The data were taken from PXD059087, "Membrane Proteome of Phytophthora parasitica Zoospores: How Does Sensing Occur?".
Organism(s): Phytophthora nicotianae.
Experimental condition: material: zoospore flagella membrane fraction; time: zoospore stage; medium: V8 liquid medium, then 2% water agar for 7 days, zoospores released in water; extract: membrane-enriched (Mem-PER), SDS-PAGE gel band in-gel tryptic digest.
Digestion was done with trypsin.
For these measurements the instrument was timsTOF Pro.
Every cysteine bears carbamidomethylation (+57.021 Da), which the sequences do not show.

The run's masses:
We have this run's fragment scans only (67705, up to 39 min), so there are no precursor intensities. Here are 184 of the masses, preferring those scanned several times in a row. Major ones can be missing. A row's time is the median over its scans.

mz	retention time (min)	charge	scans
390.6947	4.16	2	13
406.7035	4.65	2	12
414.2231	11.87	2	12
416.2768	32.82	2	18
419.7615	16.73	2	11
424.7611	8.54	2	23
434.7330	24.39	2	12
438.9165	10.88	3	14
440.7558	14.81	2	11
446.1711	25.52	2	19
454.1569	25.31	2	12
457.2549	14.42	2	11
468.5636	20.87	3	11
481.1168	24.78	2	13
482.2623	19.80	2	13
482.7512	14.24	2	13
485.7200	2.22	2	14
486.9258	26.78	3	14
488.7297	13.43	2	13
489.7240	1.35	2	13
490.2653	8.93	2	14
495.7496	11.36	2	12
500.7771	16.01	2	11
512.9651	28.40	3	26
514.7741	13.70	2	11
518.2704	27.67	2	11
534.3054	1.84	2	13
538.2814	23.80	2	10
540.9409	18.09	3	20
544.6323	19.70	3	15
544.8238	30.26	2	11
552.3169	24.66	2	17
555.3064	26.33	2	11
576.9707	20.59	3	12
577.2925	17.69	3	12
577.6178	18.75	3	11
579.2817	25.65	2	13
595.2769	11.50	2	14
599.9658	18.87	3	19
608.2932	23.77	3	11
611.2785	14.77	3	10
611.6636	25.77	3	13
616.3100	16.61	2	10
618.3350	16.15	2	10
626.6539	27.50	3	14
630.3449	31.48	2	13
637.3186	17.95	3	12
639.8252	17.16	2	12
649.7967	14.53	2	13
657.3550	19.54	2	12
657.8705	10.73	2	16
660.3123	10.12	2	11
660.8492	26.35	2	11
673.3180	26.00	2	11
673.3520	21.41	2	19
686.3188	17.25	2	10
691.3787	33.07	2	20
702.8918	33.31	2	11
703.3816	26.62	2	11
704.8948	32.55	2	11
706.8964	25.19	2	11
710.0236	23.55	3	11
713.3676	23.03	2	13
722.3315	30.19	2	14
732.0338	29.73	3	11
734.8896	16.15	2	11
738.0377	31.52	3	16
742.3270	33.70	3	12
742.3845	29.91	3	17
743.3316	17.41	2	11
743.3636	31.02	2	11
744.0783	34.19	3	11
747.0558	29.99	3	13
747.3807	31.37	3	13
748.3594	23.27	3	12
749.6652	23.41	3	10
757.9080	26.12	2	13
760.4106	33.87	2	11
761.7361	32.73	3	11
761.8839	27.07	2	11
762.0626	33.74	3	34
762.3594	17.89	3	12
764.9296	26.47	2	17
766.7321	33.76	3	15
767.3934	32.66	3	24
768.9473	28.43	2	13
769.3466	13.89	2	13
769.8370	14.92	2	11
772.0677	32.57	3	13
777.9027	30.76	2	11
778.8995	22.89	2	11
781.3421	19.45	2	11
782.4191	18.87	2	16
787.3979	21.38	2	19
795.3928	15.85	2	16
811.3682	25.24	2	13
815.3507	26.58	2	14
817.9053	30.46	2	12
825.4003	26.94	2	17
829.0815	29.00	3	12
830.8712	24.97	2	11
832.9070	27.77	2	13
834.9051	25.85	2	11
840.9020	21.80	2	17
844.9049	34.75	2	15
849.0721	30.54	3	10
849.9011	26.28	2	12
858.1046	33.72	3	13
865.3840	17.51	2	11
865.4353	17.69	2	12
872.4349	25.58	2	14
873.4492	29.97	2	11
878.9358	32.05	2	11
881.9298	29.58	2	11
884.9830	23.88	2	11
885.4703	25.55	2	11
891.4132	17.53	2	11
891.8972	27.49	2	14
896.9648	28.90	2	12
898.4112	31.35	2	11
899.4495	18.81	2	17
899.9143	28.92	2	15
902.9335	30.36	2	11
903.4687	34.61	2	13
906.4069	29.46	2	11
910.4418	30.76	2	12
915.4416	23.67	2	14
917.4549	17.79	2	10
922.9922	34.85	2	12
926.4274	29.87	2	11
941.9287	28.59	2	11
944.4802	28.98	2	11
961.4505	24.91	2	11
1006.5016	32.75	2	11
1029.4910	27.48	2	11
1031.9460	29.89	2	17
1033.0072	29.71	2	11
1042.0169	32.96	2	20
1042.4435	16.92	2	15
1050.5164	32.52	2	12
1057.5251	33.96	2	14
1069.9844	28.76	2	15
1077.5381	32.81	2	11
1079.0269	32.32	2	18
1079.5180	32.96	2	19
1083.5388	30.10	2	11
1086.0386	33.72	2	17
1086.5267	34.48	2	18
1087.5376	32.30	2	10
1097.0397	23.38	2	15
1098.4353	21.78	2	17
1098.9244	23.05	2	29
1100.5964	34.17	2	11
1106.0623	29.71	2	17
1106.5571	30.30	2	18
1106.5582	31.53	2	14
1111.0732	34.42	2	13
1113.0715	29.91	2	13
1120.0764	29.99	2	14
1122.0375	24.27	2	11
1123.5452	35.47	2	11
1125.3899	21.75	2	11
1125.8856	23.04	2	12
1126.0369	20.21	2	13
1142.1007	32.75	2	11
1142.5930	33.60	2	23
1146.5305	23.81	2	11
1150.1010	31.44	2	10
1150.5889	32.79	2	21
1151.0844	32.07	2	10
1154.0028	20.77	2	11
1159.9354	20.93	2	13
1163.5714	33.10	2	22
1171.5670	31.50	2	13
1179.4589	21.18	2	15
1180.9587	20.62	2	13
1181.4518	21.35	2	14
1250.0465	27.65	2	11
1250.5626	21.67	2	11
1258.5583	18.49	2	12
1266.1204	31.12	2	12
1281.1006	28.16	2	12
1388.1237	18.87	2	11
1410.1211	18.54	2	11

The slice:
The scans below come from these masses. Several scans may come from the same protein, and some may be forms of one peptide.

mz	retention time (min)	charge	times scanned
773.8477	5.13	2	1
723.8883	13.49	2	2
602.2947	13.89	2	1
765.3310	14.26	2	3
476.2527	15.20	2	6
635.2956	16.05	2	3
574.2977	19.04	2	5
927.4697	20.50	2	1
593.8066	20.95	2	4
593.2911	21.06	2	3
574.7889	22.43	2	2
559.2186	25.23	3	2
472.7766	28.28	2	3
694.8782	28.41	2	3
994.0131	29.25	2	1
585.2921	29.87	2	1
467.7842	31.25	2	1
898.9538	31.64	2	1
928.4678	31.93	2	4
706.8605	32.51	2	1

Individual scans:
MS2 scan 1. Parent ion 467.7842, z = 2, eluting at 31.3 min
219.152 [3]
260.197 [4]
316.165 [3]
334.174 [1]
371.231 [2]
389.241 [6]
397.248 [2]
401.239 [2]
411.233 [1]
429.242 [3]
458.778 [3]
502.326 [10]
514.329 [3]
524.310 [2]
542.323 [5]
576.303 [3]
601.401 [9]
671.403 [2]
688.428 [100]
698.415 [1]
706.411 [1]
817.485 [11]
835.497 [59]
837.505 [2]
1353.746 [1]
Rank 1: VFSVLELK
Conf.: very high
Source protein: Vacuolar protein sorting-associated protein 13B (AM587_10004746, W2HGC3)
Ion assignments: 260.197 -> y2 +LK, 389.241 -> y3 +E, 502.326 -> y4 +L, 601.401 -> y5 +V, 688.428 -> y6 +S, 835.497 -> y7 +F, 334.174 -> b3 +VFS, 371.231 -> y3-H2O, 671.403 -> y6-NH3, 817.485 -> y7-H2O, 316.165 -> b3-H2O, 219.152 -> a2, 458.778 -> p-H2O^2+

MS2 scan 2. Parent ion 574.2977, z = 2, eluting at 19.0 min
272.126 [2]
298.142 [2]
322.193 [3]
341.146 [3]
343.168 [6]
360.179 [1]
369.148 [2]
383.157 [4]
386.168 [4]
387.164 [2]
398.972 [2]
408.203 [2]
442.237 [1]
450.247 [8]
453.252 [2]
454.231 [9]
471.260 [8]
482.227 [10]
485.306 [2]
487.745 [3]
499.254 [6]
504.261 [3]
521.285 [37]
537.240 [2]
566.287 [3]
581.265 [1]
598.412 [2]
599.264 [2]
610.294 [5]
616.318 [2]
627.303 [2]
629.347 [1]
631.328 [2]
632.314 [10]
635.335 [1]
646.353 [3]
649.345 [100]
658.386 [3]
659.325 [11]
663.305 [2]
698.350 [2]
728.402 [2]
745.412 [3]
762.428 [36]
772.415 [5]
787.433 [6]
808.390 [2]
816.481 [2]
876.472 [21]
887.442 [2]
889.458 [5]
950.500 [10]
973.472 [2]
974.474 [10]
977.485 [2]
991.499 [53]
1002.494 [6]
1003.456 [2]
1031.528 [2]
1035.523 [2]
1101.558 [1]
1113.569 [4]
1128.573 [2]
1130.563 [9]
Rank 1: GVDNIQAQFR
Conf.: very high
Source protein: Vacuolar protein sorting-associated protein 13B (AM587_10004746, W2HGC3)
Ion assignments: 450.247 -> y3 +QFR, 521.285 -> y4 +A, 649.345 -> y5 +Q, 762.428 -> y6 +I, 876.472 -> y7 +N, 991.499 -> y8 +D, 272.126 -> b3 +GVD, 386.168 -> b4 +N, 499.254 -> b5 +I, 698.350 -> b7 +QA, 973.472 -> b9 +QF, 504.261 -> y4-NH3, 632.314 -> y5-NH3, 974.474 -> y8-NH3, 487.745 -> y8-NH3^2+, 482.227 -> b5-NH3, 808.390 -> b8-H2O, 471.260 -> a5

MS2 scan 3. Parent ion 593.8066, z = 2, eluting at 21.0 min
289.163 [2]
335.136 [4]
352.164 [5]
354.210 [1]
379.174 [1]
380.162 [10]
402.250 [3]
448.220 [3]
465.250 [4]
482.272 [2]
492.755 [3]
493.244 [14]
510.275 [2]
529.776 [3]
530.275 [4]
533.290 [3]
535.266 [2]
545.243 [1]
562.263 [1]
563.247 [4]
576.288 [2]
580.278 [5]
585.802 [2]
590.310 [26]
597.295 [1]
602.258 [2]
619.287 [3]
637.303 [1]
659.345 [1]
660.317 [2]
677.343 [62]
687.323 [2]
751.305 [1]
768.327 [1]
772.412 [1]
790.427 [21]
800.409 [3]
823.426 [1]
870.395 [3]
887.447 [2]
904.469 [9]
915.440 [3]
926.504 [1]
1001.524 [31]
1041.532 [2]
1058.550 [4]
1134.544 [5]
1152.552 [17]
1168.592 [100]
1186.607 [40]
Rank 1: QGPNLSGMINR
Conf.: very high
Source protein: Cytochrome c (AM587_10014614, W2LXK5)
Ion assignments: 289.163 -> y2 +NR, 402.250 -> y3 +I, 533.290 -> y4 +M, 590.310 -> y5 +G, 677.343 -> y6 +S, 790.427 -> y7 +L, 904.469 -> y8 +N, 1001.524 -> y9 +P, 1058.550 -> y10 +G, 529.776 -> y10^2+, 660.317 -> y6-NH3, 772.412 -> y7-H2O, 887.447 -> y8-NH3, 492.755 -> y9-NH3^2+, 379.174 -> b4-H2O, 380.162 -> b4-NH3, 493.244 -> b5-NH3, 580.278 -> b6-NH3, 637.303 -> b7-NH3, 1186.607 -> p

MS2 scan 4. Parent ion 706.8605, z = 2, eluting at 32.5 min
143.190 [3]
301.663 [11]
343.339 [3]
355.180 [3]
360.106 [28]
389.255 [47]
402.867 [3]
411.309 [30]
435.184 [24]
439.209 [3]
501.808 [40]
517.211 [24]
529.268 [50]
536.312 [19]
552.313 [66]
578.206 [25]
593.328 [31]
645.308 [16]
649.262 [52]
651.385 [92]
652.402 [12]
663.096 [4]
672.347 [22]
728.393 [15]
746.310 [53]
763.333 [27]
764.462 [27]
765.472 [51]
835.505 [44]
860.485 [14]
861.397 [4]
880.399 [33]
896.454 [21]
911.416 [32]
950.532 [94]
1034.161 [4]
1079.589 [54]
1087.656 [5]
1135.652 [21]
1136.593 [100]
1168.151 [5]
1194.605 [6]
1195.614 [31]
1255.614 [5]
Rank 1: AFDEDALVYTIR
Conf.: very high
Source protein: PLD phosphodiesterase domain-containing protein (L917_06622, W2LDV4)
Ion assignments: 389.255 -> y3 +TIR, 552.313 -> y4 +Y, 651.385 -> y5 +V, 764.462 -> y6 +L, 835.505 -> y7 +A, 950.532 -> y8 +D, 1079.589 -> y9 +E, 1194.605 -> y10 +D, 578.206 -> b5, 861.397 -> b8 +ALV, 360.106 -> internal DED

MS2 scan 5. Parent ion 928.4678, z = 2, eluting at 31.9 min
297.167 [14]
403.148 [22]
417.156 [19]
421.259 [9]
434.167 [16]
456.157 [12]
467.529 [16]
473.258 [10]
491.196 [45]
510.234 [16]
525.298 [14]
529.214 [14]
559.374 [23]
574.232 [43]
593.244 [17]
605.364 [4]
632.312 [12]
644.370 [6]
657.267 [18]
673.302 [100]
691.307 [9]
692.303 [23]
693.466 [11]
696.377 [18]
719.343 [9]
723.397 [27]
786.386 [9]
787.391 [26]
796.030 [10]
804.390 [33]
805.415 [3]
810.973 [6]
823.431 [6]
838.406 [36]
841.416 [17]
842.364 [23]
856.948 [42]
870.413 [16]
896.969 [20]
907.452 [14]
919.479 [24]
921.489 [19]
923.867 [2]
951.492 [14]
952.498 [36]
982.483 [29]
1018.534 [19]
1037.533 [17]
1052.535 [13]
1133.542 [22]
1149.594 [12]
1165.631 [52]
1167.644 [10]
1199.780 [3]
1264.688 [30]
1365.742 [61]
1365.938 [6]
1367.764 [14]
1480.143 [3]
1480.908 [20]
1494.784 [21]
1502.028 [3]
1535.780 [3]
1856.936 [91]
Rank 1: GSM(ox)AGATVLTIDSSQVFR
Conf.: high
Source protein: Vacuolar protein sorting-associated protein 13B (AM587_10004746, W2HGC3)
Ion assignments: 421.259 -> y3 +VFR, 838.406 -> y7, 951.492 -> y8 +I, 1052.535 -> y9 +T, 1165.631 -> y10 +L, 1264.688 -> y11 +V, 1365.742 -> y12 +T, 491.196 -> b6, 691.307 -> b8 +TV, 804.390 -> b9 +L, 1018.534 -> b11 +TI, 1133.542 -> b12 +D, 574.232 -> b7-H2O, 673.302 -> b8-H2O, 786.386 -> b9-H2O

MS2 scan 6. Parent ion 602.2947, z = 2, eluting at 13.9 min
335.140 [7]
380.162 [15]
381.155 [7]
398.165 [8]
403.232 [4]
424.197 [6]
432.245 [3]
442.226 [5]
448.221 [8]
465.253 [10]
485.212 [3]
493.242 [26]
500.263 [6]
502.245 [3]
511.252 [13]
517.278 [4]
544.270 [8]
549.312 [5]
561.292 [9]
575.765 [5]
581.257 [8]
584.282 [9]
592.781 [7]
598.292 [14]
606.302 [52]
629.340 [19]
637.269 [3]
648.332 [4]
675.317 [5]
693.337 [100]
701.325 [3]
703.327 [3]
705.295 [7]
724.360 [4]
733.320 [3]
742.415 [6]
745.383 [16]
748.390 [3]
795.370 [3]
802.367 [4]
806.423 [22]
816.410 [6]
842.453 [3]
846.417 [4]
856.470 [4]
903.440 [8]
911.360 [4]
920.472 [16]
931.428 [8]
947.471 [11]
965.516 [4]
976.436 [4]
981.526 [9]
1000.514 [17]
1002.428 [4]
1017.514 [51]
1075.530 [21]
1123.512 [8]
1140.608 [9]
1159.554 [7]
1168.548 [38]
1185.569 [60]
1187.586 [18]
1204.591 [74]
Rank 1: Q(deam)GPNLSGM(ox)INR
Conf.: moderate
Source protein: Cytochrome c (AM587_10014614, W2LXK5), if the peptide is right
Ion assignments: 606.302 -> y5, 693.337 -> y6 +S, 806.423 -> y7 +L, 920.472 -> y8 +N, 1017.514 -> y9 +P, 398.165 -> b4, 511.252 -> b5 +L, 598.292 -> b6 +S, 629.340 -> y6-CH4SO, 675.317 -> y6-H2O, 856.470 -> y8-CH4SO, 903.440 -> y8-NH3, 500.263 -> y9-H2O^2+, 380.162 -> b4-H2O, 493.242 -> b5-H2O, 581.257 -> b6-NH3

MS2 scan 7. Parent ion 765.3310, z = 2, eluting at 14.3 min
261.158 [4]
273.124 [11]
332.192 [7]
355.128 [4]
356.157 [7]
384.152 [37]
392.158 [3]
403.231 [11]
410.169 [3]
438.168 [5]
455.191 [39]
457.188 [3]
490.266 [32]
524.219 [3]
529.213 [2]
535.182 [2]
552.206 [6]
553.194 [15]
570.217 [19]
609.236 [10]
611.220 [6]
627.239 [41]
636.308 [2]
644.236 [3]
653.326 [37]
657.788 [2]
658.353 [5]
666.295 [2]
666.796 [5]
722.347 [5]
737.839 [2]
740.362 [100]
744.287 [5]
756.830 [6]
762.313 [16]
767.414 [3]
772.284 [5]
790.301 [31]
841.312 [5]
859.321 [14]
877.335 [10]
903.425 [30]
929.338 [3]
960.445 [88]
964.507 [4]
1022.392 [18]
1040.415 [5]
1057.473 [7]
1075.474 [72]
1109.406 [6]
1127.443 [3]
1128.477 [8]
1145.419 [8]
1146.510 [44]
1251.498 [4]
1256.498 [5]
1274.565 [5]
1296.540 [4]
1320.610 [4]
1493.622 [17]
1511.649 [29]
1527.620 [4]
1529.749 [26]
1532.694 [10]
Rank 1: (pyro)-QSGQADGYSYSAANK
Conf.: very high
Source protein: Cytochrome c (AM587_10014614, W2LXK5)
Ion assignments: 261.158 -> y2 +NK, 332.192 -> y3 +A, 403.231 -> y4 +A, 490.266 -> y5 +S, 653.326 -> y6 +Y, 740.362 -> y7 +S, 903.425 -> y8 +Y, 960.445 -> y9 +G, 1075.474 -> y10 +D, 1146.510 -> y11 +A, 1274.565 -> y12 +Q, 666.295 -> y13^2+ +G, 384.152 -> b4, 455.191 -> b5 +A, 570.217 -> b6 +D, 627.239 -> b7 +G, 790.301 -> b8 +Y, 877.335 -> b9 +S, 1127.443 -> b11 +YS, 636.308 -> y6-NH3, 722.347 -> y7-H2O, 1057.473 -> y10-H2O, 657.788 -> y13-NH3^2+, 438.168 -> b5-NH3, 552.206 -> b6-H2O, 553.194 -> b6-NH3, 609.236 -> b7-H2O, 772.284 -> b8-H2O, 859.321 -> b9-H2O, 1022.392 -> b10-H2O, 1109.406 -> b11-H2O, 1251.498 -> b13-H2O, 356.157 -> a4, 762.313 -> a8

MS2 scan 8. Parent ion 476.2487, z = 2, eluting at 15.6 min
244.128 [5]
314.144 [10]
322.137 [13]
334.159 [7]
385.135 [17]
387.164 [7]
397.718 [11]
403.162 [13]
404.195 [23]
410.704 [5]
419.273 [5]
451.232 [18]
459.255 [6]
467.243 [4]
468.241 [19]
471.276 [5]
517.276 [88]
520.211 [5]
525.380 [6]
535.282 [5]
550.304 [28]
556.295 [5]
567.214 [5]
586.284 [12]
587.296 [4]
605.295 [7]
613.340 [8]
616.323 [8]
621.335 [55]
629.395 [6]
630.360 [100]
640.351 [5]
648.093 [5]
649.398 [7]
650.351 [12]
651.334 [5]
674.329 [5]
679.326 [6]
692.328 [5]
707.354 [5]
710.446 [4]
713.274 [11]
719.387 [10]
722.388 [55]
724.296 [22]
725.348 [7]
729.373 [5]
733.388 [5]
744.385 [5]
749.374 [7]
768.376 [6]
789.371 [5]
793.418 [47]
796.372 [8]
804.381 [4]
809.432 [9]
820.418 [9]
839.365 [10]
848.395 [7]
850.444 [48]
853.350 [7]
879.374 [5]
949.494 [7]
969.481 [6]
Rank 1: TGYLLNDR
Conf.: high
Source protein: GrpE protein homolog (AM587_10006810, A0A0W8D5Y5)
Ion assignments: 404.195 -> y3 +NDR, 517.276 -> y4 +L, 630.360 -> y5 +L, 793.418 -> y6 +Y, 850.444 -> y7 +G, 322.137 -> b3 +TGY, 387.164 -> y3-NH3, 613.340 -> y5-NH3, 467.243 -> p-H2O^2+
Further peaks fit a co-eluting peptide: DDTAVFER, charge 2, m/z 476.72; its peaks: 451.232 -> y3, 550.304 -> y4, 621.335 -> y5, 722.388 -> y6

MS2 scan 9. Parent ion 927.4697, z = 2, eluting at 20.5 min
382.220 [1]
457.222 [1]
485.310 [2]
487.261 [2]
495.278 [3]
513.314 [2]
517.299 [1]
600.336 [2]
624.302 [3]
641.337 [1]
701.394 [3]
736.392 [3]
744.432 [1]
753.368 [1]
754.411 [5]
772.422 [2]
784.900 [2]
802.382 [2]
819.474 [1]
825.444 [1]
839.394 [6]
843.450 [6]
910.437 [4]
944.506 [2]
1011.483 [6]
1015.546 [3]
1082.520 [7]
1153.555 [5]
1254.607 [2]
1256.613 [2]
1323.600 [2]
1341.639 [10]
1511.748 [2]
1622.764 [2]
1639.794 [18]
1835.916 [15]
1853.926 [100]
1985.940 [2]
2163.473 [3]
Rank 1: TIAGGLSTAATASQEQYGK
Conf.: very high
Source protein: Uncharacterized protein (AM587_10013713, W2LKB0)
Ion assignments: 624.302 -> y5, 839.394 -> y7 +SQ, 910.437 -> y8 +A, 1011.483 -> y9 +T, 1082.520 -> y10 +A, 1153.555 -> y11 +A, 1254.607 -> y12 +T, 1341.639 -> y13 +S, 1511.748 -> y15 +GL, 784.900 -> y16^2+ +G, 1639.794 -> y17 +A, 513.314 -> b6, 600.336 -> b7 +S, 701.394 -> b8 +T, 772.422 -> b9 +A, 843.450 -> b10 +A, 944.506 -> b11 +T, 1015.546 -> b12 +A, 1323.600 -> y13-H2O, 1622.764 -> y17-NH3, 754.411 -> b9-H2O, 825.444 -> b10-H2O, 485.310 -> a6, 744.432 -> a9, 1853.926 -> p

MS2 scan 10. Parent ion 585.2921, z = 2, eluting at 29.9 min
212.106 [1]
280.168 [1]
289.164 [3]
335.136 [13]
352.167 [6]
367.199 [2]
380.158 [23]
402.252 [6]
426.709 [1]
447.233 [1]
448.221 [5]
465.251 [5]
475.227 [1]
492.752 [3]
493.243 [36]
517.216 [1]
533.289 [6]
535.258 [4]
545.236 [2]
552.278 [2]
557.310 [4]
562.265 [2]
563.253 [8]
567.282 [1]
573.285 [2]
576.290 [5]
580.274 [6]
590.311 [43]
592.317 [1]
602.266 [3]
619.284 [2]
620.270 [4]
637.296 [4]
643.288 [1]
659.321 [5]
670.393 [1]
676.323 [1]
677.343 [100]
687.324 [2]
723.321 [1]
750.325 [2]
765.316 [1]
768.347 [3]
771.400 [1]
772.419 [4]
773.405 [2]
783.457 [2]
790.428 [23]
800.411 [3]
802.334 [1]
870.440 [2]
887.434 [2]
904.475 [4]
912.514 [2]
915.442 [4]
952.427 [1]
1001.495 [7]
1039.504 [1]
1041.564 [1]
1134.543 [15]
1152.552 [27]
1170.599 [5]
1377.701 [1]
Compared with scan 3, the neutral mass is about 17.03 Da lighter. Recurring here: that scan's y2, y3, y4, y5, y6, y7 and y8.
Rank 1: (pyro)-QGPNLSGMINR
Conf.: very high
Source protein: Cytochrome c (AM587_10014614, W2LXK5)
Ion assignments: 289.164 -> y2 +NR, 402.252 -> y3 +I, 533.289 -> y4 +M, 590.311 -> y5 +G, 677.343 -> y6 +S, 790.428 -> y7 +L, 904.475 -> y8 +N, 380.158 -> b4, 493.243 -> b5 +L, 580.274 -> b6 +S, 637.296 -> b7 +G, 573.285 -> y5-NH3, 772.419 -> y7-H2O, 773.405 -> y7-NH3, 492.752 -> y9-NH3^2+, 475.227 -> b5-H2O, 562.265 -> b6-H2O, 563.253 -> b6-NH3, 619.284 -> b7-H2O, 620.270 -> b7-NH3, 750.325 -> b8-H2O, 465.251 -> a5, 552.278 -> a6, 576.290 -> p-H2O^2+, 212.106 -> internal PN

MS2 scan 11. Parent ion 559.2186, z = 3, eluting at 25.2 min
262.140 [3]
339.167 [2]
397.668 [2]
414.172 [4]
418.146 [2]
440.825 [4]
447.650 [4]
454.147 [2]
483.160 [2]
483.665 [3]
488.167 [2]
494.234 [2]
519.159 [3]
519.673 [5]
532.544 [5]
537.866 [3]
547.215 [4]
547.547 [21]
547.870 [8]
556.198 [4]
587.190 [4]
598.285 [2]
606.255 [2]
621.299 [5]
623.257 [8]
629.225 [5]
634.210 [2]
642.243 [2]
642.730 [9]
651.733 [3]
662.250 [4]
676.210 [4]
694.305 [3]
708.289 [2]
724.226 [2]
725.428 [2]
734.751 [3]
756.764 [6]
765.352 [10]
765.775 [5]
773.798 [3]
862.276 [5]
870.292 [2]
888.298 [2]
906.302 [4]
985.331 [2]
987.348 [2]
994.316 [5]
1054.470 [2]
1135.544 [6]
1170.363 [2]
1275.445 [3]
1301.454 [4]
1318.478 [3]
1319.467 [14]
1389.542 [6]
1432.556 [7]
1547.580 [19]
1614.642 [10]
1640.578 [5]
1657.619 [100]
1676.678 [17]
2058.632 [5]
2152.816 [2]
Rank 1: none found

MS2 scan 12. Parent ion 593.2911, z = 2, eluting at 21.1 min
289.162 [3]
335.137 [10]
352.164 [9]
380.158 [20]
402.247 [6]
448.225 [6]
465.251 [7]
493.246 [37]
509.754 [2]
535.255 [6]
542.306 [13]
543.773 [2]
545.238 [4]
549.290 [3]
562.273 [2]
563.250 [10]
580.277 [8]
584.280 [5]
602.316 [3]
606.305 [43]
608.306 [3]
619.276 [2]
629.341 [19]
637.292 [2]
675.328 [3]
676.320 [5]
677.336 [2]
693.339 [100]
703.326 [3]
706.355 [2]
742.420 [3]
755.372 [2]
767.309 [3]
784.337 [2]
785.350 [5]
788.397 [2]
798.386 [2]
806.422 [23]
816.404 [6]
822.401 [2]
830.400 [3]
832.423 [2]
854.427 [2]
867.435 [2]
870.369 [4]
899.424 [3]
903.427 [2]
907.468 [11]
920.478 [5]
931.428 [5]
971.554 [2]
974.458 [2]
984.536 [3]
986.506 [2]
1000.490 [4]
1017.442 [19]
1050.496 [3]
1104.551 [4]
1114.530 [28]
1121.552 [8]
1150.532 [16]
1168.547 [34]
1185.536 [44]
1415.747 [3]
Against scan 10, the neutral mass is about 16.00 Da heavier. Recurring here: that scan's b4, b5, b6, b7, y2 and y3. Moved by the same mass: scan 10's y4 to 549.290, y5 to 606.305, y6 to 693.339, y7 to 806.422, y8 to 920.478.
Rank 1: (pyro)-QGPNLSGM(ox)INR
Conf.: very high
Source protein: Cytochrome c (AM587_10014614, W2LXK5)
Ion assignments: 289.162 -> y2 +NR, 402.247 -> y3 +I, 549.290 -> y4 +M(ox), 606.305 -> y5 +G, 693.339 -> y6 +S, 806.422 -> y7 +L, 920.478 -> y8 +N, 380.158 -> b4, 493.246 -> b5 +L, 580.277 -> b6 +S, 637.292 -> b7 +G, 784.337 -> b8 +M(ox), 542.306 -> y5-CH4SO, 629.341 -> y6-CH4SO, 675.328 -> y6-H2O, 676.320 -> y6-NH3, 742.420 -> y7-CH4SO, 788.397 -> y7-H2O, 903.427 -> y8-NH3, 1000.490 -> y9-NH3, 562.273 -> b6-H2O, 563.250 -> b6-NH3, 619.276 -> b7-H2O, 767.309 -> b8-NH3, 352.164 -> a4, 465.251 -> a5, 584.280 -> p-H2O^2+

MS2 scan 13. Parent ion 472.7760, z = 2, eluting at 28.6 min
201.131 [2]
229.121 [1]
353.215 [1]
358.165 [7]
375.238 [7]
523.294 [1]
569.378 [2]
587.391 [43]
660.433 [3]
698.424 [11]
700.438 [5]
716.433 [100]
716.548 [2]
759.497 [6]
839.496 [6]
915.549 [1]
Rank 1: DIEIVLSR
Conf.: moderate
Source protein: Signal peptidase complex subunit 2 (L914_00816, W2P7B3), if the peptide is right
Ion assignments: 375.238 -> y3 +LSR, 587.391 -> y5 +IV, 716.433 -> y6 +E, 229.121 -> b2 +DI, 358.165 -> b3 +E, 569.378 -> y5-H2O, 698.424 -> y6-H2O

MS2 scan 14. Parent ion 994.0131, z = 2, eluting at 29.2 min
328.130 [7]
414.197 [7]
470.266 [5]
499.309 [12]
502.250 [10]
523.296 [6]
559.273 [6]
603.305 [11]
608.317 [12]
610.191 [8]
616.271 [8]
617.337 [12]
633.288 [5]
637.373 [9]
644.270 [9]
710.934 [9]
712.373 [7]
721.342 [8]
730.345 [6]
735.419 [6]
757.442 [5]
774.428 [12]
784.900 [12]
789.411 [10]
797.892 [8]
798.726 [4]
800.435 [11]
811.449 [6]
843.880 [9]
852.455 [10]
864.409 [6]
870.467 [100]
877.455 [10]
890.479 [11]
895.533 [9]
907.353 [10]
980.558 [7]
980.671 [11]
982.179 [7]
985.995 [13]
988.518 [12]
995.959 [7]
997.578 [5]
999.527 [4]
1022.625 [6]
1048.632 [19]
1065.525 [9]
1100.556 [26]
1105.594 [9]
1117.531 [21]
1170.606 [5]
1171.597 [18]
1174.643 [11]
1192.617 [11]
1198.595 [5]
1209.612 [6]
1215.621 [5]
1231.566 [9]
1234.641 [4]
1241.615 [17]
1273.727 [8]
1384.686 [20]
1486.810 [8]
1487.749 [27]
Rank 1: ILENFEAATQPGITPEEK
Conf.: high
Source protein: NADH dehydrogenase (AM587_10001448, A0A0W8DAN4)
Ion assignments: 502.250 -> y4, 603.305 -> y5 +T, 870.467 -> y8 +PGI, 1170.606 -> y11 +ATQ, 1241.615 -> y12 +A, 470.266 -> b4, 617.337 -> b5 +F, 1117.531 -> b10, 1384.686 -> b13 +PGI, 852.455 -> y8-H2O

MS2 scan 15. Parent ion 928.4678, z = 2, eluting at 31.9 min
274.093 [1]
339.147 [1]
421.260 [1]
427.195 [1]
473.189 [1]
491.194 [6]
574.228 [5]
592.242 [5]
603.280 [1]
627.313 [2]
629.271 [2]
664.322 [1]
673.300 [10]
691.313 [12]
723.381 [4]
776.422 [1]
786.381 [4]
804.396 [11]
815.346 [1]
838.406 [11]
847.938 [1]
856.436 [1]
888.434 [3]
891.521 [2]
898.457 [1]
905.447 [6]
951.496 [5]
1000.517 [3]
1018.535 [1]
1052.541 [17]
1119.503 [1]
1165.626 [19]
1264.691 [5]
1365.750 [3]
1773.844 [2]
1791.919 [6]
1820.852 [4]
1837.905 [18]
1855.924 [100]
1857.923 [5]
The same precursor as scan 5 and at about the same time. The peaks in common include scan 5's b11, y3, y7, y8, y9, y10, y11 and y12.
Rank 1: GSM(ox)AGATVLTIDSSQVFR
Conf.: very high
Source protein: Vacuolar protein sorting-associated protein 13B (AM587_10004746, W2HGC3)
Ion assignments: 421.260 -> y3 +VFR, 723.381 -> y6 +SSQ, 838.406 -> y7 +D, 951.496 -> y8 +I, 1052.541 -> y9 +T, 1165.626 -> y10 +L, 1264.691 -> y11 +V, 1365.750 -> y12 +T, 856.436 -> y16^2+, 491.194 -> b6, 592.242 -> b7 +T, 691.313 -> b8 +V, 804.396 -> b9 +L, 905.447 -> b10 +T, 1018.535 -> b11 +I, 847.938 -> y16-NH3^2+, 427.195 -> b6-CH4SO, 473.189 -> b6-H2O, 574.228 -> b7-H2O, 627.313 -> b8-CH4SO, 673.300 -> b8-H2O, 786.381 -> b9-H2O, 1000.517 -> b11-H2O, 1855.924 -> p

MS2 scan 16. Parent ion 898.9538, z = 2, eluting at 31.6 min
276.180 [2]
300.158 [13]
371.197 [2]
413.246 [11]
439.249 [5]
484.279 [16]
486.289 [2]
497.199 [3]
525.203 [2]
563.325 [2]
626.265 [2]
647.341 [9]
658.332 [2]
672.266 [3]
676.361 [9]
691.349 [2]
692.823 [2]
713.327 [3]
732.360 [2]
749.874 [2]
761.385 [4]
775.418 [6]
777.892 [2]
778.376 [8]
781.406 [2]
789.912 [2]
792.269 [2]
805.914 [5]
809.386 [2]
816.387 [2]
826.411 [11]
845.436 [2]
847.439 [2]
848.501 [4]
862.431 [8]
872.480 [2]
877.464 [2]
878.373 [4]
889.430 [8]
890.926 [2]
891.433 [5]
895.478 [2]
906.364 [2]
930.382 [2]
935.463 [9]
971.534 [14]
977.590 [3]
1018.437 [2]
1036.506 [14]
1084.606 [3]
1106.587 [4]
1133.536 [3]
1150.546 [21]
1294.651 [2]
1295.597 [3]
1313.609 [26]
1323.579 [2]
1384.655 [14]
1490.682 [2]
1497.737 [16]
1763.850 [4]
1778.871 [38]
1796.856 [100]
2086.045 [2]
Rank 1: DALLAYNTCVDTELAK
Conf.: high
Source protein: Uncharacterized protein (AM587_10014510, A0A0W8C9M0)
Ion assignments: 676.361 -> y6, 775.418 -> y7 +V, 935.463 -> y8 +C, 1036.506 -> y9 +T, 1150.546 -> y10 +N, 1313.609 -> y11 +Y, 1384.655 -> y12 +A, 692.823 -> y12^2+, 1497.737 -> y13 +L, 805.914 -> y14^2+ +L, 300.158 -> b3 +DAL, 413.246 -> b4 +L, 484.279 -> b5 +A, 647.341 -> b6 +Y, 761.385 -> b7 +N, 862.431 -> b8 +T, 658.332 -> y6-H2O, 1133.536 -> y10-NH3, 1295.597 -> y11-H2O

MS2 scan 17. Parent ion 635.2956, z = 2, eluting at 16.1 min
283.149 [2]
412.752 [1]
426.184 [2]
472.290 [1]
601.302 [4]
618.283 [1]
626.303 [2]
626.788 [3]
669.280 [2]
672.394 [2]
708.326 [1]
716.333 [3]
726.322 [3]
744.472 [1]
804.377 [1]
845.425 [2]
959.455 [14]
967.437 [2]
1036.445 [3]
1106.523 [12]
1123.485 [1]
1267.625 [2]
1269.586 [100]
Rank 1: YFDKDGYFSK
Conf.: very high
Source protein: Signal peptidase complex subunit 2 (L914_00816, W2P7B3)
Ion assignments: 601.302 -> y5, 716.333 -> y6 +D, 959.455 -> y8 +DK, 1106.523 -> y9 +F, 669.280 -> b5, 726.322 -> b6 +G, 1036.445 -> b8 +YF, 1123.485 -> b9 +S, 283.149 -> a2, 626.303 -> p-H2O^2+, 626.788 -> p-NH3^2+, 1269.586 -> p

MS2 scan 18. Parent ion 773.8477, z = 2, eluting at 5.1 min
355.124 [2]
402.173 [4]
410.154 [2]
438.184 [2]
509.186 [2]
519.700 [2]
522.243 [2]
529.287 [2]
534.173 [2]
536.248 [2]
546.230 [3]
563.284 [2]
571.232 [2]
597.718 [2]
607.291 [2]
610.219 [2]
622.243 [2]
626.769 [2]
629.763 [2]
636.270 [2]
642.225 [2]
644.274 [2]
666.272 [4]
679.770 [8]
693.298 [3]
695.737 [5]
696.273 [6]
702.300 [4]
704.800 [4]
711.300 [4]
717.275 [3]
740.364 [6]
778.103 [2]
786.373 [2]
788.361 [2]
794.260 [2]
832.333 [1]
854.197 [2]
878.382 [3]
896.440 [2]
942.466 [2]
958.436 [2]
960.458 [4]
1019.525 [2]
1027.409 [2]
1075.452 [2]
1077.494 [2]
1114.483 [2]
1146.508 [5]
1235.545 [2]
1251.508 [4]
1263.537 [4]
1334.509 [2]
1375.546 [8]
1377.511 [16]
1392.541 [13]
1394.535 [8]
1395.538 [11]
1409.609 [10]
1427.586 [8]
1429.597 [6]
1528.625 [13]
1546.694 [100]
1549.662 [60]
Against scan 7, the neutral mass is about 17.03 Da heavier. Shared peaks include that scan's y7, y9, y10 and y11. Moved by the same mass: that scan's b7 to 644.274.
Rank 1: QSGQADGYSYSAANK
Conf.: high
Source protein: Cytochrome c (AM587_10014614, W2LXK5)
Ion assignments: 740.364 -> y7, 960.458 -> y9 +GY, 1075.452 -> y10 +D, 1146.508 -> y11 +A, 644.274 -> b7, 1546.694 -> p

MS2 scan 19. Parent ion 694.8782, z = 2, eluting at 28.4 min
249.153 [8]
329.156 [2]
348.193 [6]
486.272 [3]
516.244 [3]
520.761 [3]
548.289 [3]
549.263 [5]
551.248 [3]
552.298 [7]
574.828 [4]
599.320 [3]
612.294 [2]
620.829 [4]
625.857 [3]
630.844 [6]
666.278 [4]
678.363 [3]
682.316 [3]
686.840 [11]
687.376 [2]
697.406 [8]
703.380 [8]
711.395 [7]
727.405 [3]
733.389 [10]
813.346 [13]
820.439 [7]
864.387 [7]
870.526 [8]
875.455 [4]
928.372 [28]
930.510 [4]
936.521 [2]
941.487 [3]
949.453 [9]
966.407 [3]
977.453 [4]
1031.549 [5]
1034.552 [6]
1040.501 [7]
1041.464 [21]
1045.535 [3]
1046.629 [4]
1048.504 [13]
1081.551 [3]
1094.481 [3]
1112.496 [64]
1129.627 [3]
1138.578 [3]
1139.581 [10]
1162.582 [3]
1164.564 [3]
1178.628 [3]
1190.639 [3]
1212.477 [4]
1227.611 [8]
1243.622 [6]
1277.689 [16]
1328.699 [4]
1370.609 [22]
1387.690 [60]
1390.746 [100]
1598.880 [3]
Rank 1: LLNVESAISAESR
Conf.: high
Source protein: NADH dehydrogenase (AM587_10001448, A0A0W8DAN4)
Ion assignments: 549.263 -> y5, 733.389 -> y7 +AI, 949.453 -> y9 +ES, 1162.582 -> y11 +NV, 727.405 -> b7, 552.298 -> b5-NH3

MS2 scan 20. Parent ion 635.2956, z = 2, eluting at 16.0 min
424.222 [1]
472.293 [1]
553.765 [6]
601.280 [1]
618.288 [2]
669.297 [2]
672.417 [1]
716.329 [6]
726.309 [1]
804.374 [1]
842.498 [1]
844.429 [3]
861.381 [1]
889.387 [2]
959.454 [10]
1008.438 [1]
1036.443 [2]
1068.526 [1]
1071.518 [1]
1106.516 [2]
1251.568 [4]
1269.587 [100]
The same precursor as scan 17 and at about the same time. The peaks in common include scan 17's b6, b8, y6, y8 and y9.
Rank 1: YFDKDGYFSK
Conf.: very high
Source protein: Signal peptidase complex subunit 2 (L914_00816, W2P7B3)
Ion assignments: 716.329 -> y6, 844.429 -> y7 +K, 959.454 -> y8 +D, 1106.516 -> y9 +F, 553.765 -> y9^2+, 669.297 -> b5, 726.309 -> b6 +G, 889.387 -> b7 +Y, 1036.443 -> b8 +F, 861.381 -> a7, 1269.587 -> p

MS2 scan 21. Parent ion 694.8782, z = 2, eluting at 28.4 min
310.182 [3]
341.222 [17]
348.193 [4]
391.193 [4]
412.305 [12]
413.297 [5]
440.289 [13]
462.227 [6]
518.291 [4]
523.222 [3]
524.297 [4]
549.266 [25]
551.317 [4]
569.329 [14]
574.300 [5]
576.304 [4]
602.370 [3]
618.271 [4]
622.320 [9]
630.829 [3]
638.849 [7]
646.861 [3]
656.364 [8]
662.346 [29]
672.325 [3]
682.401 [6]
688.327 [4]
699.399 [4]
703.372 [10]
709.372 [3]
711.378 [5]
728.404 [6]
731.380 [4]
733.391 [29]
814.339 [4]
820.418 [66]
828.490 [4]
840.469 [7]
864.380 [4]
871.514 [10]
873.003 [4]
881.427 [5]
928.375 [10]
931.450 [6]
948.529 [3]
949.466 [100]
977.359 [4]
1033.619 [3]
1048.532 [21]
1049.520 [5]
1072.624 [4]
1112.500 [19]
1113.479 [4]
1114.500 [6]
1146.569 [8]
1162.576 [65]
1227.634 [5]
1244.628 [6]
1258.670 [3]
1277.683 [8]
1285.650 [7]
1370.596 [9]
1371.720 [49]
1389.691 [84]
The same precursor as scan 19 and at about the same time. Shared peaks include scan 19's y5, y7, y9 and y11.
Rank 1: LLNVESAISAESR
Conf.: very high
Source protein: NADH dehydrogenase (AM587_10001448, A0A0W8DAN4)
Ion assignments: 391.193 -> y3 +ESR, 462.227 -> y4 +A, 549.266 -> y5 +S, 662.346 -> y6 +I, 733.391 -> y7 +A, 820.418 -> y8 +S, 949.466 -> y9 +E, 1048.532 -> y10 +V, 1162.576 -> y11 +N, 341.222 -> b3 +LLN, 440.289 -> b4 +V, 569.329 -> b5 +E, 656.364 -> b6 +S, 840.469 -> b8 +AI, 931.450 -> y9-H2O, 551.317 -> b5-H2O

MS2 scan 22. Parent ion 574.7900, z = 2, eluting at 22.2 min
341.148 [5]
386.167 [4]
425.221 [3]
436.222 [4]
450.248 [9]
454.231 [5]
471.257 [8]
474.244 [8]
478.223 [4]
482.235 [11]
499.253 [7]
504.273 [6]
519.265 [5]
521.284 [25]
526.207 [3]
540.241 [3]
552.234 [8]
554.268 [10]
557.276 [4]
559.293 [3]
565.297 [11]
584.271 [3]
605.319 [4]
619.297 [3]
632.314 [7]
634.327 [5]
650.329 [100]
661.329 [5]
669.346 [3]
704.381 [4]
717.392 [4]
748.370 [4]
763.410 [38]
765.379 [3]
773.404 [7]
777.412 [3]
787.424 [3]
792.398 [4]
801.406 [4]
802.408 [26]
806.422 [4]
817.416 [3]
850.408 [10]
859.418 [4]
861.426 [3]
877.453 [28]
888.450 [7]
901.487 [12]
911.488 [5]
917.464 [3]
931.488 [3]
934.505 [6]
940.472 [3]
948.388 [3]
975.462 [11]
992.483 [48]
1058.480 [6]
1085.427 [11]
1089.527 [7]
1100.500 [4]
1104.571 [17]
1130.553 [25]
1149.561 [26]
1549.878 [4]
Relative to scan 2, this peptide measures about 0.98 Da heavier. Shared peaks include scan 2's b4, b5, y3 and y4. Shifted by that mass: that scan's y5 to 650.329, y6 to 763.410, y7 to 877.453, y8 to 992.483.
Rank 1: GVDNIQ(deam)AQFR
Conf.: very high
Source protein: Vacuolar protein sorting-associated protein 13B (AM587_10004746, W2HGC3)
Ion assignments: 450.248 -> y3 +QFR, 521.284 -> y4 +A, 650.329 -> y5 +Q(deam), 763.410 -> y6 +I, 877.453 -> y7 +N, 992.483 -> y8 +D, 386.167 -> b4, 499.253 -> b5 +I, 975.462 -> y8-NH3, 471.257 -> a5

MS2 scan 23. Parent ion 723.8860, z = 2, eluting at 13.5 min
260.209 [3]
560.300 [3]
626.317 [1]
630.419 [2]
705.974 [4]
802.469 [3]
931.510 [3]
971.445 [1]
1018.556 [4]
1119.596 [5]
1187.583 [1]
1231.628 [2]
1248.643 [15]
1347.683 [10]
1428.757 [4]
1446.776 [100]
Rank 1: VVETSEGDKLEIK
Conf.: very high
Source protein: EF-hand domain-containing protein (AM587_10015771, A0A0W8DWC5)
Ion assignments: 630.419 -> y5, 802.469 -> y7 +GD, 931.510 -> y8 +E, 1018.556 -> y9 +S, 1119.596 -> y10 +T, 560.300 -> y10^2+, 1248.643 -> y11 +E, 1347.683 -> y12 +V, 1187.583 -> b11, 1231.628 -> y11-NH3, 1446.776 -> p

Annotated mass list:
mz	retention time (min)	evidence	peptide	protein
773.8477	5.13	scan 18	QSGQADGYSYSAANK	Cytochrome c (W2LXK5)
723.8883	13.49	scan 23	VVETSEGDKLEIK	EF-hand domain-containing protein (A0A0W8DWC5)
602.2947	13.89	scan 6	Q(deam)GPNLSGM(ox)INR (uncertain)	Cytochrome c (W2LXK5), if the peptide is right
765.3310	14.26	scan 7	(pyro)-QSGQADGYSYSAANK	Cytochrome c (W2LXK5)
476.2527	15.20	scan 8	TGYLLNDR	GrpE protein homolog (A0A0W8D5Y5)
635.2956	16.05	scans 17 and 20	YFDKDGYFSK	Signal peptidase complex subunit 2 (W2P7B3)
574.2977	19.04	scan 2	GVDNIQAQFR	Vacuolar protein sorting-associated protein 13B (W2HGC3)
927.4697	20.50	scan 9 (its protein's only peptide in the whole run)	TIAGGLSTAATASQEQYGK	Uncharacterized protein (W2LKB0) (rests on one peptide)
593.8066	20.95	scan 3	QGPNLSGMINR	Cytochrome c (W2LXK5)
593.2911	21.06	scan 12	(pyro)-QGPNLSGM(ox)INR	Cytochrome c (W2LXK5)
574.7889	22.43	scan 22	GVDNIQ(deam)AQFR	Vacuolar protein sorting-associated protein 13B (W2HGC3)
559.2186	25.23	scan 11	unknown	-
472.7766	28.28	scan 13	DIEIVLSR (uncertain)	Signal peptidase complex subunit 2 (W2P7B3), if the peptide is right
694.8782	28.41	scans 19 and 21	LLNVESAISAESR	NADH dehydrogenase (A0A0W8DAN4)
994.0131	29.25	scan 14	ILENFEAATQPGITPEEK	NADH dehydrogenase (A0A0W8DAN4)
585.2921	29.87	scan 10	(pyro)-QGPNLSGMINR	Cytochrome c (W2LXK5)
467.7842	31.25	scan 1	VFSVLELK	Vacuolar protein sorting-associated protein 13B (W2HGC3)
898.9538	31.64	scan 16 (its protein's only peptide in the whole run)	DALLAYNTCVDTELAK	Uncharacterized protein (A0A0W8C9M0) (rests on one peptide)
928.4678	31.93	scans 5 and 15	GSM(ox)AGATVLTIDSSQVFR	Vacuolar protein sorting-associated protein 13B (W2HGC3)
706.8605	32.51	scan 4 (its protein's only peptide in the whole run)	AFDEDALVYTIR	PLD phosphodiesterase domain-containing protein (W2LDV4) (rests on one peptide)

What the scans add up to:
- Scans 1, 2, 5, 15 and 22: 3 peptides of Vacuolar protein sorting-associated protein 13B (AM587_10004746, W2HGC3). These scans cover residues 46-55, 71-88 and 102-109 of its 184 residues.
- Scans 3, 7, 10, 12 and 18: 2 peptides of Cytochrome c (AM587_10014614, W2LXK5). These scans cover residues 36-61 of its 112 residues. Scan 6 may belong here too.
- Scans 14, 19 and 21: 2 peptides of NADH dehydrogenase (AM587_10001448, A0A0W8DAN4). These scans cover residues 133-145 and 192-209 of its 480 residues.